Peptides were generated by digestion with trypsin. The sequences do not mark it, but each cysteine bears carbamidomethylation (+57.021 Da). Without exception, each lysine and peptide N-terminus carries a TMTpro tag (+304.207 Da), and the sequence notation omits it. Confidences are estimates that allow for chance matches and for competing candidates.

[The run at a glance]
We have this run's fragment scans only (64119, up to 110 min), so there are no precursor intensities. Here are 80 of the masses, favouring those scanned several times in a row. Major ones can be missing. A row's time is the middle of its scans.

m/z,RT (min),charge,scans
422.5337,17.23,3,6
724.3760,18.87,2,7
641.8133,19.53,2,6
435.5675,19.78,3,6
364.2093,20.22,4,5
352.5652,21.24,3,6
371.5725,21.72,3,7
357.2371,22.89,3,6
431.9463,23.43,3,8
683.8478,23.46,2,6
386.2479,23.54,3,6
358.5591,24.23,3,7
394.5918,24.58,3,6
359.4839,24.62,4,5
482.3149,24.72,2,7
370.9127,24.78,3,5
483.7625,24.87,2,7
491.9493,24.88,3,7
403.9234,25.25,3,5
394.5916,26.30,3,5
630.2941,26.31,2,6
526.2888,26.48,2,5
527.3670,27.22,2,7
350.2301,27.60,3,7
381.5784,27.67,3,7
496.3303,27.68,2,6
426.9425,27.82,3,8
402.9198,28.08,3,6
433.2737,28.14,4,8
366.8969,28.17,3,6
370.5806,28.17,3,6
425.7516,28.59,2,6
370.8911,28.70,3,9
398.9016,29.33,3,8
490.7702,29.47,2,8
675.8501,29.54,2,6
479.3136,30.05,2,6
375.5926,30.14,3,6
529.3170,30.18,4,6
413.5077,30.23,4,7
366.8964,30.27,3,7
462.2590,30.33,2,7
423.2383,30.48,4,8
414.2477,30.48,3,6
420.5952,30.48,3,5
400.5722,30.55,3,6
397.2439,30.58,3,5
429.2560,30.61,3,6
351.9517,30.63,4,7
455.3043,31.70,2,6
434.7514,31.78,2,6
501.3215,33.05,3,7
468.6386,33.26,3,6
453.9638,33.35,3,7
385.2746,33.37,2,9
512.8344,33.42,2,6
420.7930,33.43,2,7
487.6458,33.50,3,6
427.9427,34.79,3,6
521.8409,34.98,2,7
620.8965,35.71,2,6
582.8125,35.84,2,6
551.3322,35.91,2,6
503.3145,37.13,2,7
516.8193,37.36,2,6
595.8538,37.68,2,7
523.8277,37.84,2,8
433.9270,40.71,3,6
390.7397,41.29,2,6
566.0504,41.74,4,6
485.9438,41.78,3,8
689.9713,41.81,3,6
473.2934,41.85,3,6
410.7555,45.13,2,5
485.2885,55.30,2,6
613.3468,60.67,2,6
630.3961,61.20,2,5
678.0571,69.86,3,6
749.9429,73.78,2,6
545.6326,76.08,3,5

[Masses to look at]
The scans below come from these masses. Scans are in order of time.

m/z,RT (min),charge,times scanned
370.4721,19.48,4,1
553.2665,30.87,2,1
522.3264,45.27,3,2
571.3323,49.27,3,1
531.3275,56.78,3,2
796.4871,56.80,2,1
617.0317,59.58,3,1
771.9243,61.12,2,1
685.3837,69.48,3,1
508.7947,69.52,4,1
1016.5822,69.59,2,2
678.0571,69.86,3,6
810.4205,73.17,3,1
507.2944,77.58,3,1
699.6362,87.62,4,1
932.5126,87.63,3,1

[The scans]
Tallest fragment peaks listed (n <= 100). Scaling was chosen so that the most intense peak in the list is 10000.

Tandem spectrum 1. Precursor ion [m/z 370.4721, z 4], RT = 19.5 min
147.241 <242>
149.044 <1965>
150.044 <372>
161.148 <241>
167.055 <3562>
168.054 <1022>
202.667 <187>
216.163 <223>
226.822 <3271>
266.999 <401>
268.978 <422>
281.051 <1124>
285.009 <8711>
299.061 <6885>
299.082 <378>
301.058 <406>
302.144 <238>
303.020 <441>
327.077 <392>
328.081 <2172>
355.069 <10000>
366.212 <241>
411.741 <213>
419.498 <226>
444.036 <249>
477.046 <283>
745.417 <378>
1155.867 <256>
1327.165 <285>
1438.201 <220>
Best match: no confident match

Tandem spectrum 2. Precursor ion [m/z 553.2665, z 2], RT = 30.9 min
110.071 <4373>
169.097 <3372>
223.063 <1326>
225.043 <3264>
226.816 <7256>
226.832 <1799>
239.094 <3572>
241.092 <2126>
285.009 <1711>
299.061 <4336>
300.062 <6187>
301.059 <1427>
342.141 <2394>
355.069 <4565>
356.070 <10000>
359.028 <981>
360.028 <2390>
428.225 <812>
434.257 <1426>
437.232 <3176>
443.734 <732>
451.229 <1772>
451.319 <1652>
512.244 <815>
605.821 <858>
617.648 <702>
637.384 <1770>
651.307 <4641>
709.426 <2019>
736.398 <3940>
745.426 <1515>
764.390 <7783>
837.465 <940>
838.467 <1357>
Best match: ECGLHEG
ID confidence: toss-up, 60%
Fragment ions:
Imm-H: 110.071
y3: 342.141
b1: 434.257
b5^2: 451.229
y5: 512.244
b3: 651.307
a4: 736.398
b4: 764.390

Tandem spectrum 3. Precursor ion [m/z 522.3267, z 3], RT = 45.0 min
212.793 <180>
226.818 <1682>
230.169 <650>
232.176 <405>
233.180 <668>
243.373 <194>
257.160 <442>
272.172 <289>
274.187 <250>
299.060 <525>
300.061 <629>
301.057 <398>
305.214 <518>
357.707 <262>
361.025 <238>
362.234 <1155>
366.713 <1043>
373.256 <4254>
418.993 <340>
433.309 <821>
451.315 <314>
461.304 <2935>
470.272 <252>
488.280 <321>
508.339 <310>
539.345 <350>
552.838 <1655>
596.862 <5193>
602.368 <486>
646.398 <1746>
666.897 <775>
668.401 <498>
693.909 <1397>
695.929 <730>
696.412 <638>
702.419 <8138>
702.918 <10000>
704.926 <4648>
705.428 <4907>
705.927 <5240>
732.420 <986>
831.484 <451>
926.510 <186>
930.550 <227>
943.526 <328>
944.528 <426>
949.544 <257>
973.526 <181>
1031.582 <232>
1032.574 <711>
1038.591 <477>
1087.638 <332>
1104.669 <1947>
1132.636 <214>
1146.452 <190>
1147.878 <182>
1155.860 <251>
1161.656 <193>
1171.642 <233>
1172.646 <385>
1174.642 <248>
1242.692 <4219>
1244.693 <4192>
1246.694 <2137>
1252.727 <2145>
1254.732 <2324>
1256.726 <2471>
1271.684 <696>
Best match: GVPSKDVVR
ID confidence: near certain, 99%
Fragment ions:
y2-NH3: 257.160
y2: 274.187
intact tag: 305.214
b1: 362.234
y3: 373.256
a2: 433.309
b2: 461.304
y4-H2O: 470.272
y4: 488.280
b5^2: 539.345
y7^2: 552.838
b6^2: 596.862
y8^2: 602.368
b7^2: 646.398
b8^2: 695.929
internal PSKD: 732.420
internal PSKDV: 831.484
internal PSKDVV: 930.550
y7-NH3: 1087.638
y7: 1104.669

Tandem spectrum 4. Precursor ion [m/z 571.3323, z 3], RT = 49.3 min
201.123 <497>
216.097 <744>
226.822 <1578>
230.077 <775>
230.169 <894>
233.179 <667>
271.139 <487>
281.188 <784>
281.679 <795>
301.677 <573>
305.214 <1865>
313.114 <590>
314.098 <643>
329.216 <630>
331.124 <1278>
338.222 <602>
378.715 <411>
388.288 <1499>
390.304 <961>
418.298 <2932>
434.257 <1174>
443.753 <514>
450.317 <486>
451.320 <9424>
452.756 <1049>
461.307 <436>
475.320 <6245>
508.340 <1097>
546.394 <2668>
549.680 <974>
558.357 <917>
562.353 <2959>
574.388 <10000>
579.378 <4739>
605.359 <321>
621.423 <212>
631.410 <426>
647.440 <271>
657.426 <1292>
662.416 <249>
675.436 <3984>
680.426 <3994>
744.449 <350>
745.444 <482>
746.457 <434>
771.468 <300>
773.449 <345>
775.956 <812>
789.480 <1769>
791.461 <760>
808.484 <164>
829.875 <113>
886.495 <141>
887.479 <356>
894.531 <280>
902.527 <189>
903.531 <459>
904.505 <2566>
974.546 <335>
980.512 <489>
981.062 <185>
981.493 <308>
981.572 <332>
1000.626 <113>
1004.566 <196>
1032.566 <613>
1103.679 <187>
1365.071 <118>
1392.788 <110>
Best match: LGVTNDQTQK
ID confidence: near certain, 99%
Fragment ions:
internal VT: 201.123
internal TN: 216.097
internal ND: 230.077
y2-NH3^2: 281.679
intact tag: 305.214
internal TND-H2O: 313.114
internal TND: 331.124
a1: 390.304
b1: 418.298
y1: 451.320
b2: 475.320
a3: 546.394
y2-NH3: 562.353
b3: 574.388
y2: 579.378
a4: 647.440
b4-H2O: 657.426
y3-H2O: 662.416
b4: 675.436
y3: 680.426
b5-H2O: 771.468
b5: 789.480
y4-NH3: 791.461
y4: 808.484
b6-H2O: 886.495
b6-NH3: 887.479
b6: 904.505
a7: 1004.566
b7: 1032.566

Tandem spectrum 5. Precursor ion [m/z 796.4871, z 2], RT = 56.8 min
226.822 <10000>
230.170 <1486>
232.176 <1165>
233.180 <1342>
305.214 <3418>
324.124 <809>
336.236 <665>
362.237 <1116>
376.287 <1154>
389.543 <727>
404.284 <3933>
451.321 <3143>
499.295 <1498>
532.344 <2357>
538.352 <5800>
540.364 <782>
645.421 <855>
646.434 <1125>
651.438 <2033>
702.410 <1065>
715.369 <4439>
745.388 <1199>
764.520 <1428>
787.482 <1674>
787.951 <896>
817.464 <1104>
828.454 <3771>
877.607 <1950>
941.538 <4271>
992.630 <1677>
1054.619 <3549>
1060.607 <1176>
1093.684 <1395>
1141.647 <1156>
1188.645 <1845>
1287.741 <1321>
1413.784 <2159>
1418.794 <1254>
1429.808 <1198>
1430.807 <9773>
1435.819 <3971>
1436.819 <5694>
Best match: GHTDLLISK
ID confidence: near certain, 99%
Fragment ions:
intact tag: 305.214
b1: 362.237
y1: 451.321
b2: 499.295
y2: 538.352
y3: 651.438
b4: 715.369
y4: 764.520
p-H2O^2: 787.482
b5: 828.454
y5: 877.607
b6: 941.538
y6: 992.630
b7: 1054.619
y7: 1093.684
b8: 1141.647

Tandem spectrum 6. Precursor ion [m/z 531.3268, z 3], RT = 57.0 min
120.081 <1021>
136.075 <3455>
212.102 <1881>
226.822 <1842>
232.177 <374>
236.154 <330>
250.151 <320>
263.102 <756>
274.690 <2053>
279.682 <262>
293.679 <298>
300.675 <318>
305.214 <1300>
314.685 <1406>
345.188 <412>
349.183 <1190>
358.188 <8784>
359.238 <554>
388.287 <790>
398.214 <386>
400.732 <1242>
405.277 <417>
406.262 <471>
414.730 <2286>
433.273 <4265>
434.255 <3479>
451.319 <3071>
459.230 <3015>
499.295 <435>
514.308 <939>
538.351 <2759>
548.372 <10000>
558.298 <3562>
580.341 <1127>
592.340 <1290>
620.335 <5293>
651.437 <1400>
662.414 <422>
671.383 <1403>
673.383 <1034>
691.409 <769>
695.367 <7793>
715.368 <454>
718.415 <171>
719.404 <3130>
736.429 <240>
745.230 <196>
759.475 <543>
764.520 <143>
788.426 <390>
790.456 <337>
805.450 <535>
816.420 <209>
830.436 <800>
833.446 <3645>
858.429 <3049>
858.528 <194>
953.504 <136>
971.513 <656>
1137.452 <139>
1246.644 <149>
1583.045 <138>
Same neutral mass as scan 5, in a different charge state and at about the same time. Recurring here: scan 5's b2, b4, y1, y2, y3 and y4.
Best match: GHTDLLISK
ID confidence: near certain, 99%
Fragment ions:
b2^2: 250.151
b3^2: 300.675
intact tag: 305.214
b4-H2O^2: 349.183
b4^2: 358.188
b5^2: 414.730
y1: 451.319
b2: 499.295
y2: 538.351
y3: 651.437
b4: 715.368
y4: 764.520

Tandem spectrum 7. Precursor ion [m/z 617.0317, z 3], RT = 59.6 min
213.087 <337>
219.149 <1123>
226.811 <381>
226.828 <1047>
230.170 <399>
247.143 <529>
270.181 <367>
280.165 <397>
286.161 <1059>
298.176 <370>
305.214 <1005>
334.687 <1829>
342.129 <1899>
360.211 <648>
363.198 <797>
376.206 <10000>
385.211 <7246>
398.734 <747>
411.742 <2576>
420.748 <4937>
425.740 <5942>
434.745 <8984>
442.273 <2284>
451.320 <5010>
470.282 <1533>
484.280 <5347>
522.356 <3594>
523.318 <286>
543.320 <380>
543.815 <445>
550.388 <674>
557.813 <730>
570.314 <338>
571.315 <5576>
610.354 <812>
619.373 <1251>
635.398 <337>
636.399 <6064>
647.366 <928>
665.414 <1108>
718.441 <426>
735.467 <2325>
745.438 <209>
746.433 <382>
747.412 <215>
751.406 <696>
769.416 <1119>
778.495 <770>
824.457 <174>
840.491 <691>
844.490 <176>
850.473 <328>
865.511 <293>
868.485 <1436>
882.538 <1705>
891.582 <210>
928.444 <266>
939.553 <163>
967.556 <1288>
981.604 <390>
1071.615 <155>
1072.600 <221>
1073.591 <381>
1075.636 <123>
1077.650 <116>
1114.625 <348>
Best match: HEPTVVFVNAK
ID confidence: near certain, 99%
Fragment ions:
internal VF-CO: 219.149
internal VF: 247.143
internal PTV-H2O: 280.165
b2^2: 286.161
internal PTV: 298.176
intact tag: 305.214
b3^2: 334.687
b4-H2O^2: 376.206
b4^2: 385.211
b5-H2O^2: 425.740
b5^2: 434.745
b1: 442.273
y1: 451.320
b6^2: 484.280
y2: 522.356
a2: 543.320
b7^2: 557.813
b2: 571.315
y3-NH3: 619.373
y3: 636.399
y4-NH3: 718.441
y4: 735.467
b4-H2O: 751.406
b4: 769.416
a5: 840.491
b5-H2O: 850.473
y5-NH3: 865.511
b5: 868.485
y5: 882.538
a6: 939.553
b6: 967.556
y6: 981.604
b7: 1114.625

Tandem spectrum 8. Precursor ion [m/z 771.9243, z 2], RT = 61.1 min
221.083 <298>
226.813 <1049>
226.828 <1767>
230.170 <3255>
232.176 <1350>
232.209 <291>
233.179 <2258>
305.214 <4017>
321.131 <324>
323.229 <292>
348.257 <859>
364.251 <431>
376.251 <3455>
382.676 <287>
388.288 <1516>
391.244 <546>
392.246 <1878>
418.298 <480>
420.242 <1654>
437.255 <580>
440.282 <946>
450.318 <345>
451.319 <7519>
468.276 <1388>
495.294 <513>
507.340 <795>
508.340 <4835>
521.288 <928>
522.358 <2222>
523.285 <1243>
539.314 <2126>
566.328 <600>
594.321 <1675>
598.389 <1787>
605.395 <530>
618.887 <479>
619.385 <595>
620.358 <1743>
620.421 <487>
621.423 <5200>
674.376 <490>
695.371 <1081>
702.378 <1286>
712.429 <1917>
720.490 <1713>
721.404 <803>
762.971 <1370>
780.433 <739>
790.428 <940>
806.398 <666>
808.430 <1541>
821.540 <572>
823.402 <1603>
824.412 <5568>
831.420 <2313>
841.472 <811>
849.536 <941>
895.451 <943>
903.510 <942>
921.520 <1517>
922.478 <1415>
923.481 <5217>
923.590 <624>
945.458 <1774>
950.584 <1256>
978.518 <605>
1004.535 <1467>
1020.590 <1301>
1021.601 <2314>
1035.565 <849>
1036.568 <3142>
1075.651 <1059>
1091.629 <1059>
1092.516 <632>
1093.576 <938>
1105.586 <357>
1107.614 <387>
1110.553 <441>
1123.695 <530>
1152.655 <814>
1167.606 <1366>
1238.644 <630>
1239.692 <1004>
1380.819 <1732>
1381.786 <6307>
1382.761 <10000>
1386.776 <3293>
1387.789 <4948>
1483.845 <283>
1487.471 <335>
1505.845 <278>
Best match: AYYENFK
ID confidence: near certain, 99%
Fragment ions:
intact tag: 305.214
a1: 348.257
b1: 376.251
y1: 451.319
b2: 539.314
y2: 598.389
a3: 674.376
b3: 702.378
y3: 712.429
b4: 831.420
y4: 841.472
b5: 945.458
y5: 1004.535
y6: 1167.606
Looks chimeric with: SMATEVIGK/2 at m/z 772.45, with y2 508.340, b2 523.285, b3 594.321, y3 621.423, b4 695.371, y4 720.490, b5 824.412, y5 849.536, b6 923.481, y6 950.584, b7 1036.568, y8 1152.655

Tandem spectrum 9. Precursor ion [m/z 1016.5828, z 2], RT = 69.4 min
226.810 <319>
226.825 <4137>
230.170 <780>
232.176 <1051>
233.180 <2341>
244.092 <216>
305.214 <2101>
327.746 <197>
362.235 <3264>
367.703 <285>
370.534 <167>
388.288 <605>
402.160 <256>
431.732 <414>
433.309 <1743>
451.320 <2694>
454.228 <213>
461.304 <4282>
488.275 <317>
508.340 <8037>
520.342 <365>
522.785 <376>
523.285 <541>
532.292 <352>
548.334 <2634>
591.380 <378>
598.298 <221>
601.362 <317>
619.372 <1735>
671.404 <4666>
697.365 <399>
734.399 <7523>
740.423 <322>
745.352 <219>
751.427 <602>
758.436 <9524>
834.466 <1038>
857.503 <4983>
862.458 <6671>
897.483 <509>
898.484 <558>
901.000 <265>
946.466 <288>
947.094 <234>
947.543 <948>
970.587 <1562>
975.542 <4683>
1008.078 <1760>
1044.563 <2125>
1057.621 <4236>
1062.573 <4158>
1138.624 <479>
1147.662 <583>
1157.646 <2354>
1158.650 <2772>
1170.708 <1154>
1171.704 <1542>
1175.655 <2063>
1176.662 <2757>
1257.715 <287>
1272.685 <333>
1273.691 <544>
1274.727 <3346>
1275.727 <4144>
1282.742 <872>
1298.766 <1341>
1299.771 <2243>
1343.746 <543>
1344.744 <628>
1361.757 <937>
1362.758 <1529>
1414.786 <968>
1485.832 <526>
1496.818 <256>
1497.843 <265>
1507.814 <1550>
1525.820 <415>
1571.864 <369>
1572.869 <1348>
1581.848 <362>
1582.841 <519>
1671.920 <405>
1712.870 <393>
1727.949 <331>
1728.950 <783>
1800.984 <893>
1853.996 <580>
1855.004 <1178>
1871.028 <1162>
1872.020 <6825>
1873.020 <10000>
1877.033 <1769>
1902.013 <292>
Best match: GVSADQISIVSYGK
ID confidence: near certain, 99%
Fragment ions:
internal DQ: 244.092
intact tag: 305.214
b1: 362.235
internal SADQ: 402.160
a2: 433.309
y1: 451.320
b2: 461.304
y2: 508.340
a3: 520.342
b3: 548.334
a4: 591.380
b4-H2O: 601.362
b4: 619.372
y3: 671.404
b5: 734.399
y4-H2O: 740.423
y4: 758.436
a6: 834.466
y5: 857.503
b6: 862.458
a7: 947.543
y6: 970.587
b7: 975.542
b8-H2O: 1044.563
y7: 1057.621
b8: 1062.573
a9: 1147.662
b9-H2O: 1157.646
b9-H2O isotope: 1158.650
y8: 1170.708
y8 isotope: 1171.704
b9: 1175.655
b9 isotope: 1176.662
b10: 1274.727
b10 isotope: 1275.727
y9: 1298.766
b11-H2O: 1343.746
b11-H2O isotope: 1344.744
b11: 1361.757
b11 isotope: 1362.758
y12: 1571.864
b13: 1581.848
b13 isotope: 1582.841

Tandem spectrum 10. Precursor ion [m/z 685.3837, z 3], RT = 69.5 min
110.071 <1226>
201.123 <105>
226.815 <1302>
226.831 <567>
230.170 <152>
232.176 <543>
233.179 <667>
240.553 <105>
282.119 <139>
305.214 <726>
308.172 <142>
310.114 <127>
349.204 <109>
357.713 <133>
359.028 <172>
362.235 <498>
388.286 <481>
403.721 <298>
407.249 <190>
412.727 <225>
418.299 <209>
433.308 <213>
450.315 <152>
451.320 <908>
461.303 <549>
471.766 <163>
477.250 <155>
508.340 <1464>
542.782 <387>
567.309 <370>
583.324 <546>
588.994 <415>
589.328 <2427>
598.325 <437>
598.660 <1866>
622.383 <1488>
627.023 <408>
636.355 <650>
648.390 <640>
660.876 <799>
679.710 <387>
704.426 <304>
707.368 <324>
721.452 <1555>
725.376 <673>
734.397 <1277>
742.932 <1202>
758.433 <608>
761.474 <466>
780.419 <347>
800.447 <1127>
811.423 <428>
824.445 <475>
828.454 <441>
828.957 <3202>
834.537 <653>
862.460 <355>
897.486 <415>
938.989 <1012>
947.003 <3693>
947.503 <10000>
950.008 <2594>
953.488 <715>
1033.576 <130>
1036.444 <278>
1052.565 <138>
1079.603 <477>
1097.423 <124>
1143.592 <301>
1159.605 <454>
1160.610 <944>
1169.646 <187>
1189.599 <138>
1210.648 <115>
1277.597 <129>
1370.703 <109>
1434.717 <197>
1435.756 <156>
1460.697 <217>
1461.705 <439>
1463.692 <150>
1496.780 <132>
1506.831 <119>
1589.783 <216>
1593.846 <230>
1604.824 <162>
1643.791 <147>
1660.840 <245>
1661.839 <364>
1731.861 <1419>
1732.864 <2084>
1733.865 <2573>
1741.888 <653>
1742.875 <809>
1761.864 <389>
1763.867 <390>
Best match: not identified

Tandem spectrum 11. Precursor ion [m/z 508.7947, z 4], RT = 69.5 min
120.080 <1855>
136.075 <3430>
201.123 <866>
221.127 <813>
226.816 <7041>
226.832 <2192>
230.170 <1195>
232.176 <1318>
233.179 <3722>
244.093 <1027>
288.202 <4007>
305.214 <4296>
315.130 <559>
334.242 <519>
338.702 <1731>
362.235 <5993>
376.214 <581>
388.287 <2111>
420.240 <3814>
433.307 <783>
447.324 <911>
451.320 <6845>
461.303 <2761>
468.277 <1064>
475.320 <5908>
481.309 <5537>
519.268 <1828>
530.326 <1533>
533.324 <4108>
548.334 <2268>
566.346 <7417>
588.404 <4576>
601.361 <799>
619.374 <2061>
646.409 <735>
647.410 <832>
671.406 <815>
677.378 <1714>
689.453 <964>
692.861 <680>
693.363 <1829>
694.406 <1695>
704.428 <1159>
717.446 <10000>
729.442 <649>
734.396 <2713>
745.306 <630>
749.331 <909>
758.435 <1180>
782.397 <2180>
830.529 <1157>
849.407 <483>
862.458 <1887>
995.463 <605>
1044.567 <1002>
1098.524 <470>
The same neutral mass as scan 9, in a different charge state and at about the same time. Recurring here: that scan's b2, b3, b4, b5, b6, y1, y3 and y4.
Best match: GVSADQISIVSYGK
ID confidence: near certain, 99%
Fragment ions:
Imm-Y: 136.075
intact tag: 305.214
internal ADQ: 315.130
a1: 334.242
b1: 362.235
a2: 433.307
y1: 451.320
b2: 461.303
b3-H2O: 530.326
b3: 548.334
b4-H2O: 601.361
b4: 619.374
y3: 671.406
b5: 734.396
y4: 758.435
b6: 862.458
b8-H2O: 1044.567

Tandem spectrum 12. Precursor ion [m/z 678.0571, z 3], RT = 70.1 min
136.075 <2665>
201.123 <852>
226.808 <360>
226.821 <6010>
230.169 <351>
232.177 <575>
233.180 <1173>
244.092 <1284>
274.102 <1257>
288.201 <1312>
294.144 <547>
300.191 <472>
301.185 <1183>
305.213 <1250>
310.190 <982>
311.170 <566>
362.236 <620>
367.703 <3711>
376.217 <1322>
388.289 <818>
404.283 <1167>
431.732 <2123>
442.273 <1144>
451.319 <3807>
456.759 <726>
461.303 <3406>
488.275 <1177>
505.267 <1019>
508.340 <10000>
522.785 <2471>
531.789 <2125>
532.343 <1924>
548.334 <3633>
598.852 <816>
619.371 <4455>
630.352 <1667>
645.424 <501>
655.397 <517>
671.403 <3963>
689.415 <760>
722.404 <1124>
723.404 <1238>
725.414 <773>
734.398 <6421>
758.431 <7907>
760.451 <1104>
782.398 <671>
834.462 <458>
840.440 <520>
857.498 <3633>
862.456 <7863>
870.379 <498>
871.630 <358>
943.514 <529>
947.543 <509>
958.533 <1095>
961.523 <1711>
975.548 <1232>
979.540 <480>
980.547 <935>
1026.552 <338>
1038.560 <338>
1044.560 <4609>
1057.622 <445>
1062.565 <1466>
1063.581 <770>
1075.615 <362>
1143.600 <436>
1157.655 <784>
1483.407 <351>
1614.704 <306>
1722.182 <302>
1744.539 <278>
The same neutral mass as scan 11, at another charge. The peaks in common include scan 11's b2, b3, b4, b5, b6, y1, y3 and y4.
Best match: GVSADQISIVSYGK
ID confidence: near certain, 99%
Fragment ions:
Imm-Y: 136.075
internal IS: 201.123
internal DQ: 244.092
internal SAD: 274.102
internal SIV: 300.191
intact tag: 305.213
b1: 362.236
y1: 451.319
b2: 461.303
y2: 508.340
b3: 548.334
b4: 619.371
y3: 671.403
b5: 734.398
y4: 758.431
a6: 834.462
y5: 857.498
b6: 862.456
a7: 947.543
b7: 975.548
b8-H2O: 1044.560
y7: 1057.622
b8: 1062.565
b9-H2O: 1157.655

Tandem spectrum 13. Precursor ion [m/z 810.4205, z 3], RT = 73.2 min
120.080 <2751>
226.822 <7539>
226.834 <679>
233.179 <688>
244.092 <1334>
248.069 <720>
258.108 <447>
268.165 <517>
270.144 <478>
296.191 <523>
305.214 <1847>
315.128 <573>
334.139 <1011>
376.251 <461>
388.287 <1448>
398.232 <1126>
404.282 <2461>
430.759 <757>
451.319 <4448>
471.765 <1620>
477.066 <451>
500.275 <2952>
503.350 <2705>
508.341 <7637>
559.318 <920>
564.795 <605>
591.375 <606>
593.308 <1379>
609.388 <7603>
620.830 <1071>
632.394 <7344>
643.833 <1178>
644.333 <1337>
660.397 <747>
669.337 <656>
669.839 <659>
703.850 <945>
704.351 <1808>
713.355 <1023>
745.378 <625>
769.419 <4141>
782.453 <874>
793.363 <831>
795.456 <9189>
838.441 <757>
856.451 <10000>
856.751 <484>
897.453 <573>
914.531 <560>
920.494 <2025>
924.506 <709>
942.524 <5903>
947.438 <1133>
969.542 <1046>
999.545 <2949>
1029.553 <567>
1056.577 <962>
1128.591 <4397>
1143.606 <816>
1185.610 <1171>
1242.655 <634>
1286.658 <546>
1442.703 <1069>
Best match: VVEYFGEGTSSISCTGK
ID confidence: near certain, 99%
Fragment ions:
Imm-F: 120.080
internal GEG: 244.092
internal SC: 248.069
y3-H2O^2: 296.191
intact tag: 305.214
internal FGE: 334.139
b1: 404.282
y1: 451.319
b2: 503.350
y2: 508.341
y3-H2O: 591.375
y3: 609.388
b3: 632.394
y4: 769.419
b4: 795.456
y5-H2O: 838.441
y5: 856.451
a5: 914.531
b5-H2O: 924.506
b5: 942.524
y6: 969.542
b6: 999.545
b7: 1128.591
y8: 1143.606
b8: 1185.610
b9: 1286.658
b11-H2O: 1442.703

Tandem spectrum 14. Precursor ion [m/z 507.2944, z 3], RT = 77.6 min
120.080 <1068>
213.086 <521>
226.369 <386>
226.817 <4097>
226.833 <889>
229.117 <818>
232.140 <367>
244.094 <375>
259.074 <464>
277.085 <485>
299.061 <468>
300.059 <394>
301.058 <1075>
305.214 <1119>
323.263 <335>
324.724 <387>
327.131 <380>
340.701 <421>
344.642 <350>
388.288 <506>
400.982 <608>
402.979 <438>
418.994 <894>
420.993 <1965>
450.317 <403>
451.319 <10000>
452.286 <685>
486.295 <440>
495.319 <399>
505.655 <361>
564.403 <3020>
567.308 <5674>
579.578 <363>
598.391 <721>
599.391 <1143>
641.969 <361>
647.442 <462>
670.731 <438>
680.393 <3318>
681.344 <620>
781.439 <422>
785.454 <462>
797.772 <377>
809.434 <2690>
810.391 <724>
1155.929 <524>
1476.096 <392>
Best match: FDLEM[+15.9949]LK
ID confidence: near certain, 99%
Fragment ions:
Imm-F: 120.080
internal DL: 229.117
internal EM[+15.9949]-H2O: 259.074
internal EM[+15.9949]: 277.085
intact tag: 305.214
y1: 451.319
b1: 452.286
y2: 564.403
b2: 567.308
y3-CH4SO: 647.442
b3: 680.393
a4: 781.439
b4: 809.434

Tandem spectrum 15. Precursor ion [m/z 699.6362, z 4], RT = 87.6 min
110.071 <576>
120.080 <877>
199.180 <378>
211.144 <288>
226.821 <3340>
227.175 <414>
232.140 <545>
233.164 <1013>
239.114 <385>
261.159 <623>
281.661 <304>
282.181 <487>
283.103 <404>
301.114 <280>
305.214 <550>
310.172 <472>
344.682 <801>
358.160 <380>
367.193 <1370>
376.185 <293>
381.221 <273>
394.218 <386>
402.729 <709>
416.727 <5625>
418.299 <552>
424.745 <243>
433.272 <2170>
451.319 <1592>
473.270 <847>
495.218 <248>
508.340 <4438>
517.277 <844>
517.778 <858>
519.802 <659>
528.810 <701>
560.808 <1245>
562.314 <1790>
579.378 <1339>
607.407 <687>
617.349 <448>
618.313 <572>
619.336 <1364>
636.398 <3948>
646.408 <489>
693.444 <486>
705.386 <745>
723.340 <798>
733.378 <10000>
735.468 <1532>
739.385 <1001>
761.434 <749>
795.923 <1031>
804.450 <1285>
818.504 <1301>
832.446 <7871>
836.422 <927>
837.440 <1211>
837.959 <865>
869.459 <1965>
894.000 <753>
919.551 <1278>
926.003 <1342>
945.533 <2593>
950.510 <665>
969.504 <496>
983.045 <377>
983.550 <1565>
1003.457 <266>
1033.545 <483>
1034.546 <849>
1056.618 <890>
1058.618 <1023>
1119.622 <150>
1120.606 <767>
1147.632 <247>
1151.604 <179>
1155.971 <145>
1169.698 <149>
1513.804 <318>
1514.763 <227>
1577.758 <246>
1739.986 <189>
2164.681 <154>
Best match: QEGNVILFIDELHTM[+15.9949]VGAGK
ID confidence: near certain, 99%
Fragment ions:
Imm-H: 110.071
Imm-F: 120.080
internal IL-CO: 199.180
internal IL: 227.175
internal LF-CO: 233.164
internal HT: 239.114
internal LF: 261.159
internal EGN-H2O: 283.103
internal EGN: 301.114
intact tag: 305.214
internal IDE: 358.160
internal FID: 376.185
b1: 433.272
y1: 451.319
internal DELH: 495.218
y2: 508.340
y8-CH4SO^2: 528.810
y8^2: 560.808
b2: 562.314
y3: 579.378
y9^2: 617.349
b3: 619.336
y4: 636.398
a4: 705.386
b4: 733.378
y5: 735.468
y11^2: 739.385
y12^2: 795.923
a5: 804.450
y6-CH4SO: 818.504
b5: 832.446
y13^2: 869.459
y14-CH4SO^2: 894.000
y7-CH4SO: 919.551
y14^2: 926.003
b6: 945.533
y7: 983.550
b7: 1058.618
y8: 1120.606
y9-CH4SO: 1169.698

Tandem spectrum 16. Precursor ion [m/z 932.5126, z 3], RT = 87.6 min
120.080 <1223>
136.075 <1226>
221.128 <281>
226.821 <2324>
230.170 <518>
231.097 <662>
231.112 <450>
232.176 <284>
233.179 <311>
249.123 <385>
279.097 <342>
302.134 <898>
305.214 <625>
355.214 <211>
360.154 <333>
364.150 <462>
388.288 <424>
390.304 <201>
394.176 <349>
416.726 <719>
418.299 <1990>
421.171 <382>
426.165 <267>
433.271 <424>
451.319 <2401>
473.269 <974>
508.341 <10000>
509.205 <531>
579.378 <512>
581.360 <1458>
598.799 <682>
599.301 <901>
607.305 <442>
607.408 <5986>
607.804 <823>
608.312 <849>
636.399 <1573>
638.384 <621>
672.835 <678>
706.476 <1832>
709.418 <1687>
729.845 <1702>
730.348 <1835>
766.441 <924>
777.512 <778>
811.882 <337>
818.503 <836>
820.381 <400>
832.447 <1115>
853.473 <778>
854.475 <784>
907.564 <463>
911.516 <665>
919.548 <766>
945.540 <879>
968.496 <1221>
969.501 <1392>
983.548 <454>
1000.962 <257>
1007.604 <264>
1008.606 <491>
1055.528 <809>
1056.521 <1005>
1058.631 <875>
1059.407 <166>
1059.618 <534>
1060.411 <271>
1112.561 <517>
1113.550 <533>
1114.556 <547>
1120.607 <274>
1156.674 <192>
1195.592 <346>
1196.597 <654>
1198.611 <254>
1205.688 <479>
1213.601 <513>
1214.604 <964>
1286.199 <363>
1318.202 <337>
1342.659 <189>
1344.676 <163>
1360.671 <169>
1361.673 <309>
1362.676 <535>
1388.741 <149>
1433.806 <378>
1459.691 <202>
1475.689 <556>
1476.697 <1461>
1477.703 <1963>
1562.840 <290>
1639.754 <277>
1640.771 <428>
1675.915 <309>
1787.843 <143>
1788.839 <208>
Same neutral mass as scan 15, in a different charge state and at about the same time. Shared peaks include scan 15's b5, b6, y1, y2, y3, y4, y7 and y8.
Best match: QEGNVILFIDELHTM[+15.9949]VGAGK
ID confidence: near certain, 99%
Fragment ions:
Imm-F: 120.080
intact tag: 305.214
b1: 433.271
y1: 451.319
y2: 508.341
y3: 579.378
y4: 636.399
y6-CH4SO: 818.503
b5: 832.447
y7-CH4SO: 919.548
b6: 945.540
y7: 983.548
y8: 1120.607
b8: 1205.688
b10: 1433.806
b11: 1562.840
b12: 1675.915
Looks chimeric with: LYGAGSDSGTFDYFTEAVVGK/3 at m/z 931.48, with b2 581.360, y3 607.408, b3 638.384, y4 706.476, b4 709.418, b5 766.441, y5 777.512, b6 853.473, b7 968.496, y7 1007.604, b8 1055.528, b10 1213.601, b11 1360.671, b12 1475.689

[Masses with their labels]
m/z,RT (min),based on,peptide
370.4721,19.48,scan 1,no label
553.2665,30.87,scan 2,ECGLHEG (uncertain)
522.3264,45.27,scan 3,GVPSKDVVR
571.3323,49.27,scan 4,LGVTNDQTQK
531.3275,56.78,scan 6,GHTDLLISK
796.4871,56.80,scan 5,GHTDLLISK
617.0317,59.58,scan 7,HEPTVVFVNAK
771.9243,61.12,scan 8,AYYENFK
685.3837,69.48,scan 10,no label
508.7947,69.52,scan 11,GVSADQISIVSYGK
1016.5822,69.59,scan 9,GVSADQISIVSYGK
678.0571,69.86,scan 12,GVSADQISIVSYGK
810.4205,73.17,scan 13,VVEYFGEGTSSISCTGK
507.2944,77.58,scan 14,FDLEM[+15.9949]LK
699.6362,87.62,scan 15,QEGNVILFIDELHTM[+15.9949]VGAGK
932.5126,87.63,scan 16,QEGNVILFIDELHTM[+15.9949]VGAGK